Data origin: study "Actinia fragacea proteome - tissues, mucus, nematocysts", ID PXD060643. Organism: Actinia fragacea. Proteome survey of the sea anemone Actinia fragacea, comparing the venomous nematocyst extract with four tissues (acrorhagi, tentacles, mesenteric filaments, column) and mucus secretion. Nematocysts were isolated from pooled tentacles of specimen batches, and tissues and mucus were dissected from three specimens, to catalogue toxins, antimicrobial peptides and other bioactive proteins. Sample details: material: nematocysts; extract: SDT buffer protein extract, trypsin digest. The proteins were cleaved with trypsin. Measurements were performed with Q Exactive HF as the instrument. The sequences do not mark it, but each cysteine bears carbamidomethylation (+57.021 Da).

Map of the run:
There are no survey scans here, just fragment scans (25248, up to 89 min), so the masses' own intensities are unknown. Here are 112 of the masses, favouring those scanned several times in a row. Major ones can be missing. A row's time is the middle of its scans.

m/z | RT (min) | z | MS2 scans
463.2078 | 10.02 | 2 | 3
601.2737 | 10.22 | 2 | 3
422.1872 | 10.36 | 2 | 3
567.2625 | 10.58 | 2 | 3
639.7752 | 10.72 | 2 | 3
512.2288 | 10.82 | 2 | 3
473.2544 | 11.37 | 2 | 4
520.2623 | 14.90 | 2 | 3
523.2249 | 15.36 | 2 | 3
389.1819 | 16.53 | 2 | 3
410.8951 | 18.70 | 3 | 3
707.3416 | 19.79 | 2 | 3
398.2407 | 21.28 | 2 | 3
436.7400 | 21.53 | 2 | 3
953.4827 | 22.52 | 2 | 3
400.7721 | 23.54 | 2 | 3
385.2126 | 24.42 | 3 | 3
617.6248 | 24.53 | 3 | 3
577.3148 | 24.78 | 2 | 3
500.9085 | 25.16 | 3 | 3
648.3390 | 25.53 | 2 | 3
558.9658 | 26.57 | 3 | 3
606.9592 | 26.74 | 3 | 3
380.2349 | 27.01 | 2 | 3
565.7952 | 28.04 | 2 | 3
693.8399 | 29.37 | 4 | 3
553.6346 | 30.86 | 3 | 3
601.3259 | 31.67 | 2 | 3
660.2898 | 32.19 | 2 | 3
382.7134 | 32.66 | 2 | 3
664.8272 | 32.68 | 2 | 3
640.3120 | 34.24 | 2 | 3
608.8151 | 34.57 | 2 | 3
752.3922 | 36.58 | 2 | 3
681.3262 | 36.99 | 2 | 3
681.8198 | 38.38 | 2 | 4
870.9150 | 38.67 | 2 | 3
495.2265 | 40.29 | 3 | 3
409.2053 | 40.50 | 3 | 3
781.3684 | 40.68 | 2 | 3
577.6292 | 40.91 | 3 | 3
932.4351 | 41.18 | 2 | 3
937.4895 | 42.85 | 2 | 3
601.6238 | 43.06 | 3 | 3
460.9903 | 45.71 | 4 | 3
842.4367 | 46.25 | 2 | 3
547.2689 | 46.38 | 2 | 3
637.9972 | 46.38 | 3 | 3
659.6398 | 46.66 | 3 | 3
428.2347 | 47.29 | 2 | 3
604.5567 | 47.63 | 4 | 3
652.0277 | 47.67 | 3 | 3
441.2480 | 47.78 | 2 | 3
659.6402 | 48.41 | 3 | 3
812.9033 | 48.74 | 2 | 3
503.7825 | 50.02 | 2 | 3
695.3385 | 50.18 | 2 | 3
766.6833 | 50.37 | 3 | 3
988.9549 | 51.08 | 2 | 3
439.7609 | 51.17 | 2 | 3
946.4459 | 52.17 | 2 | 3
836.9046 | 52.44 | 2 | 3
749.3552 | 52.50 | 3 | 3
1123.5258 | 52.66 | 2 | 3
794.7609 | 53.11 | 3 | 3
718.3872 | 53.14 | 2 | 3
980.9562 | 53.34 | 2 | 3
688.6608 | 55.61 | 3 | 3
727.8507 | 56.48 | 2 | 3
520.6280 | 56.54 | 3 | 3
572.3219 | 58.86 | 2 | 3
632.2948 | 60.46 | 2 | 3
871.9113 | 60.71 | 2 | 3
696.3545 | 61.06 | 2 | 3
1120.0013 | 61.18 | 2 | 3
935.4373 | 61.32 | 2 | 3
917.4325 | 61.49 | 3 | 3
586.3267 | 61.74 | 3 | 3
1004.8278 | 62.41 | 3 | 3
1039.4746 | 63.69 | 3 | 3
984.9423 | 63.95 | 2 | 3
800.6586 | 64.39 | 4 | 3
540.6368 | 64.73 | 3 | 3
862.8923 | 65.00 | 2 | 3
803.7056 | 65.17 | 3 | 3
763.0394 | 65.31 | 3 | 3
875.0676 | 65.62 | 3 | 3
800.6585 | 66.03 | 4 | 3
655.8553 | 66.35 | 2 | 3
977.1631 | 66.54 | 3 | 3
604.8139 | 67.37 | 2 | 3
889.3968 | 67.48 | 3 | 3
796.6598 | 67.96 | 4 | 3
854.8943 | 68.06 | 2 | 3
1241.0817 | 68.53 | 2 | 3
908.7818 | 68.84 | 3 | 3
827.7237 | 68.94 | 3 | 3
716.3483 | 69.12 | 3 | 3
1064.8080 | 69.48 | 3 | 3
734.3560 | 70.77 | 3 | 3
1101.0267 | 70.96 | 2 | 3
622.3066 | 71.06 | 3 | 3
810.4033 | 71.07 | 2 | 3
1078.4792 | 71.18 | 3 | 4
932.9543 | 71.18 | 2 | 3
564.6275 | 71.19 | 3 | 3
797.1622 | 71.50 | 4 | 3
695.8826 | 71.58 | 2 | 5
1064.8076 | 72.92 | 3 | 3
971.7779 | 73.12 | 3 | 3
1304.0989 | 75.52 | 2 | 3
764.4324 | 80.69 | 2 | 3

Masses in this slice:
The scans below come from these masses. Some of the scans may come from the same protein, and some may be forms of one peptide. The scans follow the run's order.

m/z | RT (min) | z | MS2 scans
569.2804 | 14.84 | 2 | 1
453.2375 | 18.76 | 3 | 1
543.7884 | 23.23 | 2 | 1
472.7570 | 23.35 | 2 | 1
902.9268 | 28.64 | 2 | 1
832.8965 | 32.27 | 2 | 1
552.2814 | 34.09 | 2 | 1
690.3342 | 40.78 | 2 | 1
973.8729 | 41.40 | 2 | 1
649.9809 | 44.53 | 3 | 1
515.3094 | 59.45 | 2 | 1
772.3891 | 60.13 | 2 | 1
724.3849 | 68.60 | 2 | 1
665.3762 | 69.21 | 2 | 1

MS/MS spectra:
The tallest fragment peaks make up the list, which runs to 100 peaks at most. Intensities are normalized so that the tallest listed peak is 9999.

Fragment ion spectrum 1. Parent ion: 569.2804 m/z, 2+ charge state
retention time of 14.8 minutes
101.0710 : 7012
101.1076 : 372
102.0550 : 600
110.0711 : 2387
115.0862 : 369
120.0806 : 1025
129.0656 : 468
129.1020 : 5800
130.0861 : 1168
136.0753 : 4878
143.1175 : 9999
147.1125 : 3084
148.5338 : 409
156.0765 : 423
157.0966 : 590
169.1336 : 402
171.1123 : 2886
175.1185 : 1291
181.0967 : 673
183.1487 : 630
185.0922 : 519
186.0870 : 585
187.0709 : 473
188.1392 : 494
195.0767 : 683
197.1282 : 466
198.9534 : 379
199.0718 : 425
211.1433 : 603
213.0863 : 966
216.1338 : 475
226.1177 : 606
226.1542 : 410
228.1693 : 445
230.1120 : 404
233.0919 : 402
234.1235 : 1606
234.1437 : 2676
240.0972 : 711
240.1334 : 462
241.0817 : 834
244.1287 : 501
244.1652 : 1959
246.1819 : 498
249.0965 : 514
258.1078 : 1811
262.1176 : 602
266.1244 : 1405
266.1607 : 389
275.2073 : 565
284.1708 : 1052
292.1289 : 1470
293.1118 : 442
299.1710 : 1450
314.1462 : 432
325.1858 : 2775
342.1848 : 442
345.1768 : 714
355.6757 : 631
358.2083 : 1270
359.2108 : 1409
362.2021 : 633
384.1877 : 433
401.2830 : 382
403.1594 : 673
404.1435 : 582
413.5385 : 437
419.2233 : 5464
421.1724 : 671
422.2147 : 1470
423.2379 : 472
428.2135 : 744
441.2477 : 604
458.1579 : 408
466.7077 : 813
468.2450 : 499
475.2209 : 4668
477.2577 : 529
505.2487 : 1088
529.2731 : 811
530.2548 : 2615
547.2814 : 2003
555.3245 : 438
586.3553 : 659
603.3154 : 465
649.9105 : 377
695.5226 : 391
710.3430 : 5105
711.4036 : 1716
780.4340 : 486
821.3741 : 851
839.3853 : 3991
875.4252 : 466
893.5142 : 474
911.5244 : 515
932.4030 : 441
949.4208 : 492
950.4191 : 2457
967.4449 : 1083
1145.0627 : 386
Interpreted peaks:
147.1125 → y1 +K
234.1437 → y2 +S
362.2021 → y3 +Q
419.2233 → y4 +G
547.2814 → y5 +Q
710.3430 → y6 +Y
355.6757 → y6^2
839.3853 → y7 +E
967.4449 → y8 +Q
171.1123 → b2 +GL
299.1710 → b3 +Q
428.2135 → b4 +E
129.1020 → y1-H2O
130.0861 → y1-NH3
216.1338 → y2-H2O
345.1768 → y3-NH3
529.2731 → y5-H2O
530.2548 → y5-NH3
821.3741 → y7-H2O
950.4191 → y8-NH3
475.2209 → y8-H2O^2
143.1175 → a2
186.0870 → int. QG
230.1120 → int. QE-CO
240.0972 → int. QE-H2O
258.1078 → int. QE
292.1289 → int. YQ
293.1118 → int. EY
314.1462 → int. QGQ
403.1594 → int. QEY-H2O
421.1724 → int. QEY
101.0710 → imm. Q
101.1076 → imm. K
102.0550 → imm. E
136.0753 → imm. Y
Sequence: GLQEYQGQSK (0.99)
From: Vesicle-trafficking protein SEC22b (LOC116308260, A0A6P8JDB1, Actinia tenebrosa)

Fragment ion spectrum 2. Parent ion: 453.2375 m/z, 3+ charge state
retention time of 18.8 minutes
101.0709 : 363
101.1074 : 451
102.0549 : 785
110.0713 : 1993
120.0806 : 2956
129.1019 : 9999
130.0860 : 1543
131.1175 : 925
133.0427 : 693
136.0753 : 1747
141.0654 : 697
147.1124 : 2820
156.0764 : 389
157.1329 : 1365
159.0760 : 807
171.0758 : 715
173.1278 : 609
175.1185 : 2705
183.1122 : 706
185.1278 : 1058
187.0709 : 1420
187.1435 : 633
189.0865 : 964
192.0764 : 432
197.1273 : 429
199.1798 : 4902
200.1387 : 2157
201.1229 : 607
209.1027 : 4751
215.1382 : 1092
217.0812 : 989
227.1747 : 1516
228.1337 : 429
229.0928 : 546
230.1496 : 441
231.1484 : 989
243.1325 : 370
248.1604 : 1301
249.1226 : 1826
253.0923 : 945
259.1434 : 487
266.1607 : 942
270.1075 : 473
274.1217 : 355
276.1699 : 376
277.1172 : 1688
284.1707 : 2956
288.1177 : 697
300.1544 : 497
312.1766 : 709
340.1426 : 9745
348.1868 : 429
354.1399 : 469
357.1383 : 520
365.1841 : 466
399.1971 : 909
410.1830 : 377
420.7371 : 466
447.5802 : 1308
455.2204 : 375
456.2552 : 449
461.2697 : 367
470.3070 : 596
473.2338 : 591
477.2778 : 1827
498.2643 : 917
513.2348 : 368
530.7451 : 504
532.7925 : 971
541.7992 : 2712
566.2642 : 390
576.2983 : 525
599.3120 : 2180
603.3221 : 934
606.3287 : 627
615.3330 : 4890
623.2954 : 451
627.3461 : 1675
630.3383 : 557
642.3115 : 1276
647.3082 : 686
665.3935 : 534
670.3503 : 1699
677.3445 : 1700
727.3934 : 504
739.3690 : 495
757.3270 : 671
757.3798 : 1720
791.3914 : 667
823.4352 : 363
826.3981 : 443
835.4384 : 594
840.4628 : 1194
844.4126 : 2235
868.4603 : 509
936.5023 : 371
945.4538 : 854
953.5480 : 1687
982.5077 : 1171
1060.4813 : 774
Interpreted peaks: none
Sequence: unassigned

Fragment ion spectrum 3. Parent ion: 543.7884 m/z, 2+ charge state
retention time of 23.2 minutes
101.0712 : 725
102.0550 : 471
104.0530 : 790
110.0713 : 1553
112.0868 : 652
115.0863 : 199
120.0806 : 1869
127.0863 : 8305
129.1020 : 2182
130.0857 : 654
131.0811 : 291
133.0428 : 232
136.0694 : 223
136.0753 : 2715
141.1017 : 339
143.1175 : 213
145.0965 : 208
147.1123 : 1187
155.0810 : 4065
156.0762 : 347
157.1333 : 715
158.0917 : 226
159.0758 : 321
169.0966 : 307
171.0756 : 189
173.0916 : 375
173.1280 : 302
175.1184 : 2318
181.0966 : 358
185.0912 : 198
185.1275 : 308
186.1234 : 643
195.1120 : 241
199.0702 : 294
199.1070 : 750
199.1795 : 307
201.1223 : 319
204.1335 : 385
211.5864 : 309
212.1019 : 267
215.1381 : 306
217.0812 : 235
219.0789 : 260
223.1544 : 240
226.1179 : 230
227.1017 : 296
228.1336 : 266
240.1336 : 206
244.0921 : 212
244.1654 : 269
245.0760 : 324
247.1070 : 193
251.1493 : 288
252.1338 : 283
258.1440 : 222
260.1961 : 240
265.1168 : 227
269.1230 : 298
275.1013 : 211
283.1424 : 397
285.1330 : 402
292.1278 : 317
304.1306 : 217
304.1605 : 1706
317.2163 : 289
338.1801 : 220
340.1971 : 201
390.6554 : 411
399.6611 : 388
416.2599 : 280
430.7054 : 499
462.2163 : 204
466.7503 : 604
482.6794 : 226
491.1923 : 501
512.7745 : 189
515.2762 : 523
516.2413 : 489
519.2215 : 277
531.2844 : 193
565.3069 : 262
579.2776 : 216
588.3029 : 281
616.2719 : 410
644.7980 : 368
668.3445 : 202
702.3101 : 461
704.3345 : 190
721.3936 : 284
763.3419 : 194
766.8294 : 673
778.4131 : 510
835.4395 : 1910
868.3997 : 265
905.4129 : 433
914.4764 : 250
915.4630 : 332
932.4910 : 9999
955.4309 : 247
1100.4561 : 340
Interpreted peaks:
175.1184 → y1 +R
565.3069 → y4 +QYV
721.3936 → y6 +GV
778.4131 → y7 +G
835.4395 → y8 +G
932.4910 → y9 +P
466.7503 → y9^2
515.2762 → y10^2 +P
155.0810 → b2 +GP
252.1338 → b3 +P
158.0917 → y1-NH3
915.4630 → y9-NH3
127.0863 → a2
195.1120 → int. PP
212.1019 → int. PGG
228.1336 → int. VQ
269.1230 → int. PGGG
292.1278 → int. QY
101.0712 → imm. Q
112.0868 → imm. R-NH3
136.0753 → imm. Y
Sequence: GPPGGGVQYVR (0.99)
From: Short-chain collagen C4-like (LOC116306026, A0A6P8J199, Actinia tenebrosa)

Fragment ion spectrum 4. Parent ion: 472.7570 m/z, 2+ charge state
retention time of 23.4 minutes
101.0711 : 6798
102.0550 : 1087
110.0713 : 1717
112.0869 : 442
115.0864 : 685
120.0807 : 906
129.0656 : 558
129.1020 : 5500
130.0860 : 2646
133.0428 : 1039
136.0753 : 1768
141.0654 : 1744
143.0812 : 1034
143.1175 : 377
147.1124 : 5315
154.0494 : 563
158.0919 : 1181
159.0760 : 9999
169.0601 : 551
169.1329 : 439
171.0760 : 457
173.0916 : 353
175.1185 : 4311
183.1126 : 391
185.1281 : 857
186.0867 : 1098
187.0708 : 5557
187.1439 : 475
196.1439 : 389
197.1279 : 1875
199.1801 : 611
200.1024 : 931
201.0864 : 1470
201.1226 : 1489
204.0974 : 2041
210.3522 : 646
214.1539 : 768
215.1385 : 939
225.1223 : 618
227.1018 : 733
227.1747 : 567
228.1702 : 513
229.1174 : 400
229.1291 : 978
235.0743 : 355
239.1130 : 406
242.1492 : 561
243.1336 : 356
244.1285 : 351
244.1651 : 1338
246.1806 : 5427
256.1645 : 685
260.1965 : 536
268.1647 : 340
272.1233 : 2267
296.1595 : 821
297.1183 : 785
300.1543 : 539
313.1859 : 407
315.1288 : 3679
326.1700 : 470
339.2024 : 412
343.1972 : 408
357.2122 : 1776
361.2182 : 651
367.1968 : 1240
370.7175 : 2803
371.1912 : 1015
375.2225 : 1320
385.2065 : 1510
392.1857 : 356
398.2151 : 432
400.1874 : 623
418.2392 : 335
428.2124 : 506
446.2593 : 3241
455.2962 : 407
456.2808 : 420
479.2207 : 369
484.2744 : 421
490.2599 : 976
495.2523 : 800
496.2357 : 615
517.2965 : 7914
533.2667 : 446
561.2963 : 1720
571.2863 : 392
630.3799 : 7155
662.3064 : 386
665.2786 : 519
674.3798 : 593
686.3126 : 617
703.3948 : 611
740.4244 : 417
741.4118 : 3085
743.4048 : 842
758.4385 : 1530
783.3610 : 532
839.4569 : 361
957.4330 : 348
Interpreted peaks:
147.1124 → y1 +K
246.1806 → y2 +V
375.2225 → y3 +E
446.2593 → y4 +A
517.2965 → y5 +A
630.3799 → y6 +L
758.4385 → y7 +Q
187.0708 → b2 +DA
315.1288 → b3 +Q
428.2124 → b4 +L
129.1020 → y1-H2O
130.0860 → y1-NH3
228.1702 → y2-H2O
357.2122 → y3-H2O
740.4244 → y7-H2O
741.4118 → y7-NH3
370.7175 → y7-H2O^2
169.0601 → b2-H2O
297.1183 → b3-H2O
159.0760 → a2
115.0864 → int. AA-CO
143.0812 → int. AA
173.0916 → int. AE-CO
185.1281 → int. LA
200.1024 → int. AQ
201.0864 → int. AE
201.1226 → int. EV-CO
214.1539 → int. QL-CO
229.1174 → int. EV
242.1492 → int. QL
256.1645 → int. LAA
272.1233 → int. AAE
300.1543 → int. AEV
313.1859 → int. AQL
371.1912 → int. AAEV
385.2065 → int. LAAE
101.0711 → imm. Q
102.0550 → imm. E
Sequence: DAQLAAEVK (0.99)
From: E3 ubiquitin-protein ligase TRIM71-like (LOC116301665, A0A6P8III9, Actinia tenebrosa)

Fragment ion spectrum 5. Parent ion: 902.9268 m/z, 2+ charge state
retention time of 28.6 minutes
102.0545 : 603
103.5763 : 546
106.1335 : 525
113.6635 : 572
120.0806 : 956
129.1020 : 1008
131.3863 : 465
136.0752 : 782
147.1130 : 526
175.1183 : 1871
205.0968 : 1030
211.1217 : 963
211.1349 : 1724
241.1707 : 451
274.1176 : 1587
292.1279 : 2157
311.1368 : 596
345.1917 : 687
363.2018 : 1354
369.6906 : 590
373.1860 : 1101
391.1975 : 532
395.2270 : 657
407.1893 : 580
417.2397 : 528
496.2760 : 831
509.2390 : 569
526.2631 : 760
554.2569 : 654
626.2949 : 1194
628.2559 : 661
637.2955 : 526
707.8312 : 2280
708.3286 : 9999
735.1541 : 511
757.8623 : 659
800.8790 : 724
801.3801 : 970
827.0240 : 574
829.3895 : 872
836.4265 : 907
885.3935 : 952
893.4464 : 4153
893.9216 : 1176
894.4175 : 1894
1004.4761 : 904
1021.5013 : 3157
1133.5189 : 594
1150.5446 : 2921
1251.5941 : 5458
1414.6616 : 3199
Interpreted peaks:
175.1183 → y1 +R
708.3286 → y6
836.4265 → y7 +K
893.4464 → y8 +G
1021.5013 → y9 +Q
1150.5446 → y10 +E
1251.5941 → y11 +T
626.2949 → y11^2
1414.6616 → y12 +Y
707.8312 → y12^2
800.8790 → y14^2 +SV
829.3895 → y15^2 +G
205.0968 → b2 +FG
292.1279 → b3 +S
391.1975 → b4 +V
554.2569 → b5 +Y
1004.4761 → y9-NH3
1133.5189 → y10-NH3
274.1176 → b3-H2O
373.1860 → b4-H2O
637.2955 → b6-H2O
363.2018 → a4
526.2631 → a5
893.9216 → prec-H2O^2
894.4175 → prec-NH3^2
407.1893 → int. GSVY
102.0545 → imm. E
120.0806 → imm. F
136.0752 → imm. Y
801.3801 → y14^2 13C
Sequence: FGSVYTEQGKPTGYDR (0.99)
From: Dolichyl-diphosphooligosaccharide--protein glycosyltransferase subunit STT3A (LOC116300817, A0A6P8IG25, Actinia tenebrosa)

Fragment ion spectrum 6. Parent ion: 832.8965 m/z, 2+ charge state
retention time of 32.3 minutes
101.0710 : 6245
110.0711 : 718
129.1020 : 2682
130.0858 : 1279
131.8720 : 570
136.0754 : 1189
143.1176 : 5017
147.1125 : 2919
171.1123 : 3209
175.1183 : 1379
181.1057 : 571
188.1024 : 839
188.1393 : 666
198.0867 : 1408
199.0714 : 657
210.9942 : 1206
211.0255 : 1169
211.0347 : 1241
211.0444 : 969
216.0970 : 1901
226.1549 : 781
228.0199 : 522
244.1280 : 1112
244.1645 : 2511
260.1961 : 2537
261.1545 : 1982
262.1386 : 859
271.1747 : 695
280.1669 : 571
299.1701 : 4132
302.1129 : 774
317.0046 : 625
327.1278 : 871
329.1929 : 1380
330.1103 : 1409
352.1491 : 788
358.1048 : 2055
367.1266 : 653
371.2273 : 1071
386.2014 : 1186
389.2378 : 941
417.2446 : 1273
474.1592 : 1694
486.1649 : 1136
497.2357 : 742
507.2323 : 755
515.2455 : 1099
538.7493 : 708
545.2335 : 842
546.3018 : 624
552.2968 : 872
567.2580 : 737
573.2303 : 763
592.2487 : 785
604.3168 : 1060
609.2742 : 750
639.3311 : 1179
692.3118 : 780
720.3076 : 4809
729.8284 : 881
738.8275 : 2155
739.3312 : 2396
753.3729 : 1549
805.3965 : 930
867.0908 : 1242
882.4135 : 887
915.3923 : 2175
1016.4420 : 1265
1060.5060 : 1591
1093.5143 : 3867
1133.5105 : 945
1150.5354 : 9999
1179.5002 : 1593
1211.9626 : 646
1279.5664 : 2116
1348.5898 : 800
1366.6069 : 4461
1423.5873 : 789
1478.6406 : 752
Interpreted peaks:
147.1125 → y1 +K
260.1961 → y2 +I
389.2378 → y3 +E
552.2968 → y4 +Y
639.3311 → y5 +S
753.3729 → y6 +N
882.4135 → y7 +E
1093.5143 → y9 +PN
1150.5354 → y10 +G
1279.5664 → y11 +E
1366.6069 → y12 +S
171.1123 → b2 +GI
299.1701 → b3 +Q
386.2014 → b4 +S
515.2455 → b5 +E
129.1020 → y1-H2O
130.0858 → y1-NH3
371.2273 → y3-H2O
538.7493 → y9-NH3^2
1133.5105 → y10-NH3
567.2580 → y10-NH3^2
1348.5898 → y12-H2O
738.8275 → y13-H2O^2
739.3312 → y13-NH3^2
497.2357 → b5-H2O
143.1176 → a2
271.1747 → a3
188.1024 → int. QS-CO
198.0867 → int. QS-H2O
216.0970 → int. QS
101.0710 → imm. Q
136.0754 → imm. Y
Sequence: GIQSEGPNENSYEIK (0.90)
From: Uncharacterized protein LOC116289482 (LOC116289482, A0A6P8HI91, Actinia tenebrosa)

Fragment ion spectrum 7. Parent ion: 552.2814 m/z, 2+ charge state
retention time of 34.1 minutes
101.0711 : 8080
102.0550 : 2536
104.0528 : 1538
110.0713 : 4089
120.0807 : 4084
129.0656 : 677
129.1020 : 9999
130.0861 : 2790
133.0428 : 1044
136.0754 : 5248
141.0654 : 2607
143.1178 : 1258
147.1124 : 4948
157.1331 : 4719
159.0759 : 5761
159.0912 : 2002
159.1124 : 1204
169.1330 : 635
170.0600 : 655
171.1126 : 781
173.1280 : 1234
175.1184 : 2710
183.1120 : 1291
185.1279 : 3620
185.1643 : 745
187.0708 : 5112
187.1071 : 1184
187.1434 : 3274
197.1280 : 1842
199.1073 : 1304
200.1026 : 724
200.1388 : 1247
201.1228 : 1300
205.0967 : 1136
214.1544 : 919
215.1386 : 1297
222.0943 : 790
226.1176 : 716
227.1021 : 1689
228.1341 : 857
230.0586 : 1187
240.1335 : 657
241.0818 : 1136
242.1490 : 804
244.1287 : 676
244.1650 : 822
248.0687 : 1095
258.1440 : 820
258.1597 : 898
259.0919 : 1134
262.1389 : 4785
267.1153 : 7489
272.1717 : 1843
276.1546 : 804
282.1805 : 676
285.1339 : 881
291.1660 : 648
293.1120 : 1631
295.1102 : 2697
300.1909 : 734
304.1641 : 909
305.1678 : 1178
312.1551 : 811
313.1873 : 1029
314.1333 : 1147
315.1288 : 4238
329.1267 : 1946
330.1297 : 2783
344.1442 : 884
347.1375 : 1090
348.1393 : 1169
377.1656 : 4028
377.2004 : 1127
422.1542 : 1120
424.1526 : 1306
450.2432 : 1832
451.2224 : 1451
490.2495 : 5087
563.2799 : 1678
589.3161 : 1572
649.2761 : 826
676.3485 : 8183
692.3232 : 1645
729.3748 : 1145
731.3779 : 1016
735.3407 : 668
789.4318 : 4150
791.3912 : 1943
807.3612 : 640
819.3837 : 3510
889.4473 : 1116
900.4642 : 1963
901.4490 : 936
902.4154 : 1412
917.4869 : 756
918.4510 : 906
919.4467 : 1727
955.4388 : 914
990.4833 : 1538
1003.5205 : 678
Interpreted peaks:
147.1124 → y1 +K
262.1389 → y2 +D
377.1656 → y3 +D
490.2495 → y4 +L
589.3161 → y5 +V
676.3485 → y6 +S
789.4318 → y7 +L
917.4869 → y8 +Q
187.0708 → b2 +GE
315.1288 → b3 +Q
129.1020 → y1-H2O
130.0861 → y1-NH3
244.1287 → y2-H2O
900.4642 → y8-NH3
450.2432 → y8-H2O^2
159.0759 → a2
282.1805 → int. LSV-H2O
300.1909 → int. LSV
344.1442 → int. LDD
101.0711 → imm. Q
102.0550 → imm. E
Sequence: GEQLSVLDDK (0.99)
From: Vesicle-trafficking protein SEC22b (LOC116308260, A0A6P8JDB1, Actinia tenebrosa)

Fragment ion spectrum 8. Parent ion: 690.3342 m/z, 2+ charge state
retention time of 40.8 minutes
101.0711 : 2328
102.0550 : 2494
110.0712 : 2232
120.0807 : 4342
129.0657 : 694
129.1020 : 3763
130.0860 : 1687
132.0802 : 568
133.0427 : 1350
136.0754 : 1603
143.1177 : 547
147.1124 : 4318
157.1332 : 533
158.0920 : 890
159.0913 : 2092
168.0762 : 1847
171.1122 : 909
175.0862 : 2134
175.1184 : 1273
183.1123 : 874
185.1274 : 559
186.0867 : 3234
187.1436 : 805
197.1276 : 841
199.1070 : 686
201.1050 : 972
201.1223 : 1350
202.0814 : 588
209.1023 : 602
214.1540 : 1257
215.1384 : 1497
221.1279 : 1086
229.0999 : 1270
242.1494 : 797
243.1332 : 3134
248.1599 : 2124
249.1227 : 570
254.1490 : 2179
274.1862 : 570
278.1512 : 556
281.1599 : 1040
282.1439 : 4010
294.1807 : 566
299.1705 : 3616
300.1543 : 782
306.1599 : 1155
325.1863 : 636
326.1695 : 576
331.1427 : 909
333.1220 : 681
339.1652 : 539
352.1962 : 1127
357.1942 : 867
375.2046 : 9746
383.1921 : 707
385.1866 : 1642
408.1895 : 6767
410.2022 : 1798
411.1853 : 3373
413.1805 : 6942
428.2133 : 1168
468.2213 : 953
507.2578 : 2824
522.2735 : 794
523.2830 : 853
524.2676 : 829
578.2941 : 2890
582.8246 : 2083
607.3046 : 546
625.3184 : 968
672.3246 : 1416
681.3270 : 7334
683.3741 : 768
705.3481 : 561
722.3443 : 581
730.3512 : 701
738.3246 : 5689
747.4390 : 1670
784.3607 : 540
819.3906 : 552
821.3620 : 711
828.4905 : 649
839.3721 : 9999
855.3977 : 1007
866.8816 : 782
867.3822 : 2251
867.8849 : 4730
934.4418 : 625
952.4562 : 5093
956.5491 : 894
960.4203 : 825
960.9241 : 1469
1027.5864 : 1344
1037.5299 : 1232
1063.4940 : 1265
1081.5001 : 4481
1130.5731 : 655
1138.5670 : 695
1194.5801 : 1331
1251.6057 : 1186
Interpreted peaks:
147.1124 → y1 +K
248.1599 → y2 +T
408.1895 → y3 +C
507.2578 → y4 +V
578.2941 → y5 +A
738.3246 → y6 +C
839.3721 → y7 +T
952.4562 → y8 +L
1081.5001 → y9 +E
1194.5801 → y10 +L
1251.6057 → y11 +G
186.0867 → b2 +QG
299.1705 → b3 +L
428.2133 → b4 +E
129.1020 → y1-H2O
130.0860 → y1-NH3
821.3620 → y7-H2O
934.4418 → y8-H2O
468.2213 → y8-NH3^2
1063.4940 → y9-H2O
168.0762 → b2-H2O
281.1599 → b3-H2O
282.1439 → b3-NH3
410.2022 → b4-H2O
411.1853 → b4-NH3
523.2830 → b5-H2O
524.2676 → b5-NH3
625.3184 → b6-NH3
784.3607 → b7-H2O
855.3977 → b8-H2O
101.0711 → a1
158.0920 → a2
681.3270 → prec-H2O^2
143.1177 → int. GL-CO
171.1122 → int. GL
187.1436 → int. LT-CO
197.1276 → int. LT-H2O
215.1384 → int. LT
243.1332 → int. LE
300.1543 → int. GLE
331.1427 → int. CAV
333.1220 → int. TCA
102.0550 → imm. E
133.0427 → imm. C(cam)
Sequence: QGLELTCAVCTK (0.99)
From: Short-chain collagen C4-like (LOC116306026, A0A6P8J199, Actinia tenebrosa)

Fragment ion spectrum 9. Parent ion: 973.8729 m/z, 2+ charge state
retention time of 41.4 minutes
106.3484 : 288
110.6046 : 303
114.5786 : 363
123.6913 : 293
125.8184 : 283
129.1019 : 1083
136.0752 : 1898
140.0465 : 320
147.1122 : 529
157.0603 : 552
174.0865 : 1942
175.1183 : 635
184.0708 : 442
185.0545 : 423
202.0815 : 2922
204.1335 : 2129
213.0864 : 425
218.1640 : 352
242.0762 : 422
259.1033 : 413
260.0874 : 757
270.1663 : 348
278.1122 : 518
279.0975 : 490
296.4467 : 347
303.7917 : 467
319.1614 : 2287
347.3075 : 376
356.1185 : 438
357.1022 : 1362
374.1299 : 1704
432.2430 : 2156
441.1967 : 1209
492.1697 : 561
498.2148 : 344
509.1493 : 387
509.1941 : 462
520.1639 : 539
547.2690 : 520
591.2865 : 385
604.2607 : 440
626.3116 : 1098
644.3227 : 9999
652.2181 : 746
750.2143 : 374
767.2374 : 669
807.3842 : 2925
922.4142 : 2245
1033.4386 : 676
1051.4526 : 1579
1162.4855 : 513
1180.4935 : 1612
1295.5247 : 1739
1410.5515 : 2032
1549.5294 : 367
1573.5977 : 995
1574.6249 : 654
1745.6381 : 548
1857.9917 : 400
Interpreted peaks:
147.1122 → y1 +K
204.1335 → y2 +G
319.1614 → y3 +D
432.2430 → y4 +L
547.2690 → y5 +D
644.3227 → y6 +P
807.3842 → y7 +Y
922.4142 → y8 +D
1051.4526 → y9 +E
1180.4935 → y10 +E
1295.5247 → y11 +D
1410.5515 → y12 +D
1573.5977 → y13 +Y
202.0815 → b2 +NS
259.1033 → b3 +G
374.1299 → b4 +D
652.2181 → b6 +YD
767.2374 → b7 +D
129.1019 → y1-H2O
626.3116 → y6-H2O
1033.4386 → y9-H2O
1162.4855 → y10-H2O
184.0708 → b2-H2O
185.0545 → b2-NH3
242.0762 → b3-NH3
356.1185 → b4-H2O
357.1022 → b4-NH3
520.1639 → b5-NH3
750.2143 → b7-NH3
174.0865 → a2
213.0864 → int. PD
260.0874 → int. SGD
279.0975 → int. DY
441.1967 → int. PDLD
498.2148 → int. PDLDG
509.1493 → int. DYDD
136.0752 → imm. Y
Sequence: NSGDYDDEEDYPDLDGK (0.99)
From: Allograft inflammatory factor 1-like isoform X1 (LOC116296482, A0A6P8I5U8, Actinia tenebrosa)

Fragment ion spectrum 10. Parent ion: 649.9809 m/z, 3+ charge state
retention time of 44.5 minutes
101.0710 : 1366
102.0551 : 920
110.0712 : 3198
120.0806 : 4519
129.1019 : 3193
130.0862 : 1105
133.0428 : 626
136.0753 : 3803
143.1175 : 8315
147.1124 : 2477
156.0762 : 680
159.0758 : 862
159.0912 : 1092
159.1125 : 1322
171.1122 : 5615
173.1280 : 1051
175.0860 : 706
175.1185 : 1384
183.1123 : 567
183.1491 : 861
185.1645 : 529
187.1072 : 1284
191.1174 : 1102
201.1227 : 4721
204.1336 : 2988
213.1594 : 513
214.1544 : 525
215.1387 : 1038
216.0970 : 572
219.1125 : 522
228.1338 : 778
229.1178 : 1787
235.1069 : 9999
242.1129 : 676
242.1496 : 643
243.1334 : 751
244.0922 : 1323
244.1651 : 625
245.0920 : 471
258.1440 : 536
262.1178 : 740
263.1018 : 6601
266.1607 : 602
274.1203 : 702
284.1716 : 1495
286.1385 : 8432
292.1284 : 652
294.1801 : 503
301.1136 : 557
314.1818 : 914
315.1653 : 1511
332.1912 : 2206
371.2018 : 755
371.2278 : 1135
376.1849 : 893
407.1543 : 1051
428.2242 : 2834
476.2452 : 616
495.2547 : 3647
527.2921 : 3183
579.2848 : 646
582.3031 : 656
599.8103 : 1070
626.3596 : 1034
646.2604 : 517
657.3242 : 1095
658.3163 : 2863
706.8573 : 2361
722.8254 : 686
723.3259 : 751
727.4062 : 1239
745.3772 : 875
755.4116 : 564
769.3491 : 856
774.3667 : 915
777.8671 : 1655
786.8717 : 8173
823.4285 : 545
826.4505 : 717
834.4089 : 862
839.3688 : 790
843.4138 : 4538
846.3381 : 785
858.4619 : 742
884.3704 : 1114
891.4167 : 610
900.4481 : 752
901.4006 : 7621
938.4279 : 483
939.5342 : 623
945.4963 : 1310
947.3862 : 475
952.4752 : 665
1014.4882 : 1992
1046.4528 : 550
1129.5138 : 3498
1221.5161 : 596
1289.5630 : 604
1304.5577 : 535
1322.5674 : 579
Interpreted peaks:
147.1124 → y1 +K
284.1716 → y2 +H
371.2018 → y3 +S
428.2242 → y4 +G
527.2921 → y5 +V
626.3596 → y6 +V
727.4062 → y7 +T
599.8103 → y11^2
657.3242 → y12^2 +D
706.8573 → y13^2 +V
786.8717 → y14^2 +C
843.4138 → y15^2 +I
263.1018 → b2 +DF
376.1849 → b3 +I
1221.5161 → b10
1322.5674 → b11 +T
901.4006 → b16^2
129.1019 → y1-H2O
130.0862 → y1-NH3
266.1607 → y2-H2O
777.8671 → y14-H2O^2
834.4089 → y15-H2O^2
245.0920 → b2-H2O
1304.5577 → b11-H2O
235.1069 → a2
173.1280 → int. TV-CO
183.1123 → int. TV-H2O
201.1227 → int. TV
274.1203 → int. IC
102.0551 → imm. E
110.0712 → imm. H
120.0806 → imm. F
133.0428 → imm. C(cam)
Sequence: DFICVDRDAETVVGSHK (0.99)
From: Short-chain collagen C4-like (LOC116306026, A0A6P8J199, Actinia tenebrosa)

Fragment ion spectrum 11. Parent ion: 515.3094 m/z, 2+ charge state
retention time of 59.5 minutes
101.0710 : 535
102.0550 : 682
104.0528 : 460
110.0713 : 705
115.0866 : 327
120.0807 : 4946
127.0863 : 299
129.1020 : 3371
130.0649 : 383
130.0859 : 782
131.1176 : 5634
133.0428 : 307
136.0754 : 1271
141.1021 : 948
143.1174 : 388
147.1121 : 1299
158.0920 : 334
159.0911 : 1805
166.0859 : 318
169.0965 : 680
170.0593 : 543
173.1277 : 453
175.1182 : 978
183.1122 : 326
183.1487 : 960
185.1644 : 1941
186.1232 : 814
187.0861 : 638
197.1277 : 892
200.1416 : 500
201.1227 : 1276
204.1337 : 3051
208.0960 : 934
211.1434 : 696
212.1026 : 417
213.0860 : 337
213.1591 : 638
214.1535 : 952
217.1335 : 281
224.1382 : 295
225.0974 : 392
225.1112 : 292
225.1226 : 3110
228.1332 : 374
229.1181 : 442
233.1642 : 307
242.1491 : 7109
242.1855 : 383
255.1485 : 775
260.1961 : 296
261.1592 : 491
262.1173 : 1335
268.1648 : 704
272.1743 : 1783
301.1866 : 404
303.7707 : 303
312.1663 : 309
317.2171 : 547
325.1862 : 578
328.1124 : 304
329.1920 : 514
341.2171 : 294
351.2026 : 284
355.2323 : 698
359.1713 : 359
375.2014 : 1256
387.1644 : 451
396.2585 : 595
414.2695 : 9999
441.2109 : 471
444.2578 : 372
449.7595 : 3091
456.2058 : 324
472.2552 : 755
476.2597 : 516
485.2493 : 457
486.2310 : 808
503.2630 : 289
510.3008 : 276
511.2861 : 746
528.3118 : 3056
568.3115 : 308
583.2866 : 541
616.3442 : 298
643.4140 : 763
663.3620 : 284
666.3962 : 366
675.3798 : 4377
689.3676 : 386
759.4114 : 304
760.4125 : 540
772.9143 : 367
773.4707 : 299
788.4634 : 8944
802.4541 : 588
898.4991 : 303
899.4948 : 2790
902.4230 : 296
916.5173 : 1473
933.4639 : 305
Interpreted peaks:
147.1121 → y1 +K
204.1337 → y2 +G
317.2171 → y3 +L
414.2695 → y4 +P
528.3118 → y5 +N
675.3798 → y6 +F
788.4634 → y7 +L
916.5173 → y8 +Q
242.1491 → b2 +IQ
355.2323 → b3 +L
616.3442 → b5 +FN
129.1020 → y1-H2O
130.0859 → y1-NH3
186.1232 → y2-H2O
396.2585 → y4-H2O
511.2861 → y5-NH3
899.4948 → y8-NH3
224.1382 → b2-H2O
225.1226 → b2-NH3
214.1535 → a2
183.1487 → int. PL-CO
211.1434 → int. PL
212.1026 → int. NP
233.1642 → int. LF-CO
261.1592 → int. LF
262.1173 → int. FN
268.1648 → int. PLG
325.1862 → int. NPL
359.1713 → int. FNP
375.2014 → int. LFN
472.2552 → int. LFNP
503.2630 → int. QLFN
101.0710 → imm. Q
120.0807 → imm. F
Sequence: IQLFNPLGK (0.99)
From: E3 ubiquitin-protein ligase TRIM71-like (LOC116301665, A0A6P8III9, Actinia tenebrosa)

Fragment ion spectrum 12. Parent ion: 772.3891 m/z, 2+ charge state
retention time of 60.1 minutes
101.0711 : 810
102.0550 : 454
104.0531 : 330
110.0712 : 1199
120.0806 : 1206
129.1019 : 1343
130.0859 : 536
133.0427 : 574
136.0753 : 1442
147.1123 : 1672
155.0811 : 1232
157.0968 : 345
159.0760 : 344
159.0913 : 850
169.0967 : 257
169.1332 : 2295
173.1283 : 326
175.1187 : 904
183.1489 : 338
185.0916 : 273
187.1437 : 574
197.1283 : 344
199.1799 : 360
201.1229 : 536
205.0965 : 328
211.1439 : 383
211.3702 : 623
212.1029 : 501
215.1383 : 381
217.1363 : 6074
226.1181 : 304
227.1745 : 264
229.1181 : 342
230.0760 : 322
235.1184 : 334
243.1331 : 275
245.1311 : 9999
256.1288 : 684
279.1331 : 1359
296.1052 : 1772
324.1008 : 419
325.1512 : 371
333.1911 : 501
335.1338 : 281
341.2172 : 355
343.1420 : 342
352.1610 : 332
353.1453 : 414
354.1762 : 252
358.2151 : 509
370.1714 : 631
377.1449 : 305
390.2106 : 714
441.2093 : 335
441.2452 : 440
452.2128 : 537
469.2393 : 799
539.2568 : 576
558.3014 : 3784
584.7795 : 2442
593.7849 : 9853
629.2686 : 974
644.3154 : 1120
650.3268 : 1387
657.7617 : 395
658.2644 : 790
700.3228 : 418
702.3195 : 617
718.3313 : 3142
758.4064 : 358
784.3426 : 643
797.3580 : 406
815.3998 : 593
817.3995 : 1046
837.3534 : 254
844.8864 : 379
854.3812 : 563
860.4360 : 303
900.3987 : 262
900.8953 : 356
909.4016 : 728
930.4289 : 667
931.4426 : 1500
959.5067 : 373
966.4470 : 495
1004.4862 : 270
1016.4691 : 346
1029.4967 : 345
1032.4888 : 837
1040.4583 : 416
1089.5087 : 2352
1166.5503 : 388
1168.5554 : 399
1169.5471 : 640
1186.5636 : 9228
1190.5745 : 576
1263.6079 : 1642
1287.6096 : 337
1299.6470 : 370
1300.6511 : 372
Interpreted peaks:
147.1123 → y1 +K
333.1911 → y2 +W
390.2106 → y3 +G
558.3014 → y5 +PA
718.3313 → y6 +C
817.3995 → y7 +V
931.4426 → y8 +N
1032.4888 → y9 +T
1089.5087 → y10 +G
1186.5636 → y11 +P
593.7849 → y11^2
1299.6470 → y12 +I
650.3268 → y12^2
245.1311 → b2 +LM
358.2151 → b3 +I
129.1019 → y1-H2O
130.0859 → y1-NH3
1168.5554 → y11-H2O
1169.5471 → y11-NH3
584.7795 → y11-H2O^2
217.1363 → a2
155.0811 → int. PG
159.0760 → int. GT
169.0967 → int. PA
183.1489 → int. IP-CO
211.1439 → int. IP
226.1181 → int. PAG
256.1288 → int. PGT
370.1714 → int. PGTN
469.2393 → int. PGTNV
629.2686 → int. PGTNVC
104.0531 → imm. M
133.0427 → imm. C(cam)
159.0913 → imm. W
1300.6511 → y12 13C
Sequence: LMIPGTNVCPAGWK (0.99)
From: Short-chain collagen C4-like (LOC116306026, A0A6P8J199, Actinia tenebrosa)

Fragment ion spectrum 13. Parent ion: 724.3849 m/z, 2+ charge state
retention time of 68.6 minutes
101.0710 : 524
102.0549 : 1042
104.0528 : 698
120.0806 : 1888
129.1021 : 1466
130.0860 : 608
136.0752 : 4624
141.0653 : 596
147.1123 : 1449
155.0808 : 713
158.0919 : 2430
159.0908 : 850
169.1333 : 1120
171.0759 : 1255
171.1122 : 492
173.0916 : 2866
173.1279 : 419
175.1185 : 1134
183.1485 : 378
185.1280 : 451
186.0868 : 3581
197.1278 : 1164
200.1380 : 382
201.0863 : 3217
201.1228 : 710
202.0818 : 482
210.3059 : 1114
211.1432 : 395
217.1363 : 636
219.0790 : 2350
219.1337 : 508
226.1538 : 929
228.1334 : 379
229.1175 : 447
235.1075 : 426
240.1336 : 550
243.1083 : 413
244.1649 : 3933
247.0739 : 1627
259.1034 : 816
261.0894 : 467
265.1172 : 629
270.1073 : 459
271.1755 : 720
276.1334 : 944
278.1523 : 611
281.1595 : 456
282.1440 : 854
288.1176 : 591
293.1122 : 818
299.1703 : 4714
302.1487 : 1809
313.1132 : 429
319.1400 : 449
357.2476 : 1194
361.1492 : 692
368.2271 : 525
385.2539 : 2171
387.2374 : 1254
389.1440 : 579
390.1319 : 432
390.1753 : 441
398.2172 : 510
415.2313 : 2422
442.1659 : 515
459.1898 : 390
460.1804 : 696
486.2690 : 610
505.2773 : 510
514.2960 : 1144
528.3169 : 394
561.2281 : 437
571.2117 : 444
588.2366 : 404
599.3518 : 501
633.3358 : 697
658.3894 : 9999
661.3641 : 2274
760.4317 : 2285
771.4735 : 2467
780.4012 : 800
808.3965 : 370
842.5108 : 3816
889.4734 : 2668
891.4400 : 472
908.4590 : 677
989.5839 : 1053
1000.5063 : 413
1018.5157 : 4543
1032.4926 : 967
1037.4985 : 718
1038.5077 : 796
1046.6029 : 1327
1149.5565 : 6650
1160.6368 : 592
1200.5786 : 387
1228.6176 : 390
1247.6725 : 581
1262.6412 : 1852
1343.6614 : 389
Interpreted peaks:
147.1123 → y1 +K
244.1649 → y2 +P
357.2476 → y3 +L
658.3894 → y6 +PGF
771.4735 → y7 +L
842.5108 → y8 +A
989.5839 → y9 +F
1046.6029 → y10 +G
1160.6368 → y11 +N
1247.6725 → y12 +S
201.0863 → b2 +AE
288.1176 → b3 +S
129.1021 → y1-H2O
130.0860 → y1-NH3
226.1538 → y2-H2O
270.1073 → b3-H2O
588.2366 → b6-H2O
173.0916 → a2
259.1034 → int. SNG
276.1334 → int. GFA
302.1487 → int. PGF
319.1400 → int. NGF
390.1753 → int. NGFA
415.2313 → int. LPGF
102.0549 → imm. E
120.0806 → imm. F
Sequence: AESNGFALPGFLPK (0.99)
From: Dolichyl-diphosphooligosaccharide--protein glycosyltransferase subunit STT3A (LOC116300817, A0A6P8IG25, Actinia tenebrosa)
Another precursor seems to contribute: NALMEEVFEPIR/2 at m/z 724.37, with y1 175.1185, b2 186.0868, b3 299.1703, y3 385.2539, y4 514.2960, y5 661.3641, y6 760.4317, y7 889.4734, y8 1018.5157, y9 1149.5565, y10 1262.6412

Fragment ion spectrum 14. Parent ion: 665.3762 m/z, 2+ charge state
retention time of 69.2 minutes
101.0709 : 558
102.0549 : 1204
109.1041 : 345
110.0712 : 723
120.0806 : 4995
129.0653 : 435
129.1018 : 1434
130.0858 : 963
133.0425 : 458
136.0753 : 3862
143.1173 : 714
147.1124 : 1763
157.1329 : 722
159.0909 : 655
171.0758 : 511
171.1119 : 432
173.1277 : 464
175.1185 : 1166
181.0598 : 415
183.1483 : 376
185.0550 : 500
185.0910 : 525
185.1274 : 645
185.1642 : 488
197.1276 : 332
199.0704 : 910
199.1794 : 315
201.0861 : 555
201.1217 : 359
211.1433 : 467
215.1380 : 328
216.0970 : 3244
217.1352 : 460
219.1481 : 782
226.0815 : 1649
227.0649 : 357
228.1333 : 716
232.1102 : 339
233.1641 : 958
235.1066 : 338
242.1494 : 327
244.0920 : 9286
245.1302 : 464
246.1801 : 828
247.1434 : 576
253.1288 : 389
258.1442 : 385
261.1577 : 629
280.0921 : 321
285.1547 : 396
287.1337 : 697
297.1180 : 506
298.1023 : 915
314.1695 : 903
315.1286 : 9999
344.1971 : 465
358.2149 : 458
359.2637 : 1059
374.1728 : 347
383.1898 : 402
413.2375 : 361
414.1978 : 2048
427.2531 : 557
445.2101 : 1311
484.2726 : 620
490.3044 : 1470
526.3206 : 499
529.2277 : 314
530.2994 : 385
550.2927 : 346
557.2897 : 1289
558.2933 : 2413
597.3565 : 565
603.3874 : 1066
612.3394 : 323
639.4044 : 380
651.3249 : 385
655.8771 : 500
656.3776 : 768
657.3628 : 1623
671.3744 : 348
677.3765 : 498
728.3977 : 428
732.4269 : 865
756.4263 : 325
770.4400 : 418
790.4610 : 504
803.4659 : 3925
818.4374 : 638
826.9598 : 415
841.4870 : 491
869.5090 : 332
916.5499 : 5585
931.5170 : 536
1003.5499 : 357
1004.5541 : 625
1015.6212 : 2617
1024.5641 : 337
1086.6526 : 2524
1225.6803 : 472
Interpreted peaks:
147.1124 → y1 +K
246.1801 → y2 +V
359.2637 → y3 +L
490.3044 → y4 +M
603.3874 → y5 +I
732.4269 → y6 +E
803.4659 → y7 +A
916.5499 → y8 +I
1015.6212 → y9 +V
1086.6526 → y10 +A
244.0920 → b2 +NE
315.1286 → b3 +A
414.1978 → b4 +V
129.1018 → y1-H2O
130.0858 → y1-NH3
226.0815 → b2-H2O
227.0649 → b2-NH3
297.1180 → b3-H2O
298.1023 → b3-NH3
216.0970 → a2
287.1337 → a3
143.1173 → int. AV-CO
157.1329 → int. IA-CO
171.1119 → int. AV
185.1274 → int. IA
201.0861 → int. EA
217.1352 → int. IM-CO
245.1302 → int. IM
314.1695 → int. IAE
344.1971 → int. MLV
358.2149 → int. IML
374.1728 → int. EIM
413.2375 → int. EAVI
427.2531 → int. IAEI
445.2101 → int. AEIM
102.0549 → imm. E
Sequence: NEAVIAEIMLVK (0.99)
From: Aldehyde dehydrogenase (LOC116288039, A0A6P8HDH0, Actinia tenebrosa)

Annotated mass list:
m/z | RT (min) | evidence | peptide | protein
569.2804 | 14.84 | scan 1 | GLQEYQGQSK | Vesicle-trafficking protein SEC22b (A0A6P8JDB1)
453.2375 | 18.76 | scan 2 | not assigned | -
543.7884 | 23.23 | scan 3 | GPPGGGVQYVR | Short-chain collagen C4-like (A0A6P8J199)
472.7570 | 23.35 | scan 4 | DAQLAAEVK | E3 ubiquitin-protein ligase TRIM71-like (A0A6P8III9)
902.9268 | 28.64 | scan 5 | FGSVYTEQGKPTGYDR | Dolichyl-diphosphooligosaccharide--protein glycosyltransferase subunit STT3A (A0A6P8IG25)
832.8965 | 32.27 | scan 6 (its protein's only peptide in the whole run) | GIQSEGPNENSYEIK | Uncharacterized protein LOC116289482 (A0A6P8HI91) (rests on one peptide)
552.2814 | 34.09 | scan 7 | GEQLSVLDDK | Vesicle-trafficking protein SEC22b (A0A6P8JDB1)
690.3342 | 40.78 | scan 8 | QGLELTCAVCTK | Short-chain collagen C4-like (A0A6P8J199)
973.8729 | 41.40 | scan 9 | NSGDYDDEEDYPDLDGK | Allograft inflammatory factor 1-like isoform X1 (A0A6P8I5U8)
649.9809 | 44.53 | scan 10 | DFICVDRDAETVVGSHK | Short-chain collagen C4-like (A0A6P8J199)
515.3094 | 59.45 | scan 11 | IQLFNPLGK | E3 ubiquitin-protein ligase TRIM71-like (A0A6P8III9)
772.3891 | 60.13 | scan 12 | LMIPGTNVCPAGWK | Short-chain collagen C4-like (A0A6P8J199)
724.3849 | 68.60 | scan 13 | AESNGFALPGFLPK | Dolichyl-diphosphooligosaccharide--protein glycosyltransferase subunit STT3A (A0A6P8IG25)
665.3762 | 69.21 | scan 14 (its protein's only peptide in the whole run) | NEAVIAEIMLVK | Aldehyde dehydrogenase (A0A6P8HDH0) (rests on one peptide)

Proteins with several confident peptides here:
- Scans 1 and 7: 2 peptides of Vesicle-trafficking protein SEC22b (LOC116308260, A0A6P8JDB1, Actinia tenebrosa). These scans cover residues 29-38 and 160-169 of its 215 residues.
- Scans 3, 8, 10 and 12: 4 peptides of Short-chain collagen C4-like (LOC116306026, A0A6P8J199, Actinia tenebrosa). These scans cover residues 121-131, 222-235, 254-270 and 294-305 of its 305 residues.
- Scans 4 and 11: 2 peptides of E3 ubiquitin-protein ligase TRIM71-like (LOC116301665, A0A6P8III9, Actinia tenebrosa). These scans cover residues 157-165 and 253-261 of its 488 residues.
- Scans 5 and 13: 2 peptides of Dolichyl-diphosphooligosaccharide--protein glycosyltransferase subunit STT3A (LOC116300817, A0A6P8IG25, Actinia tenebrosa). These scans cover residues 3-16 and 656-671 of its 711 residues.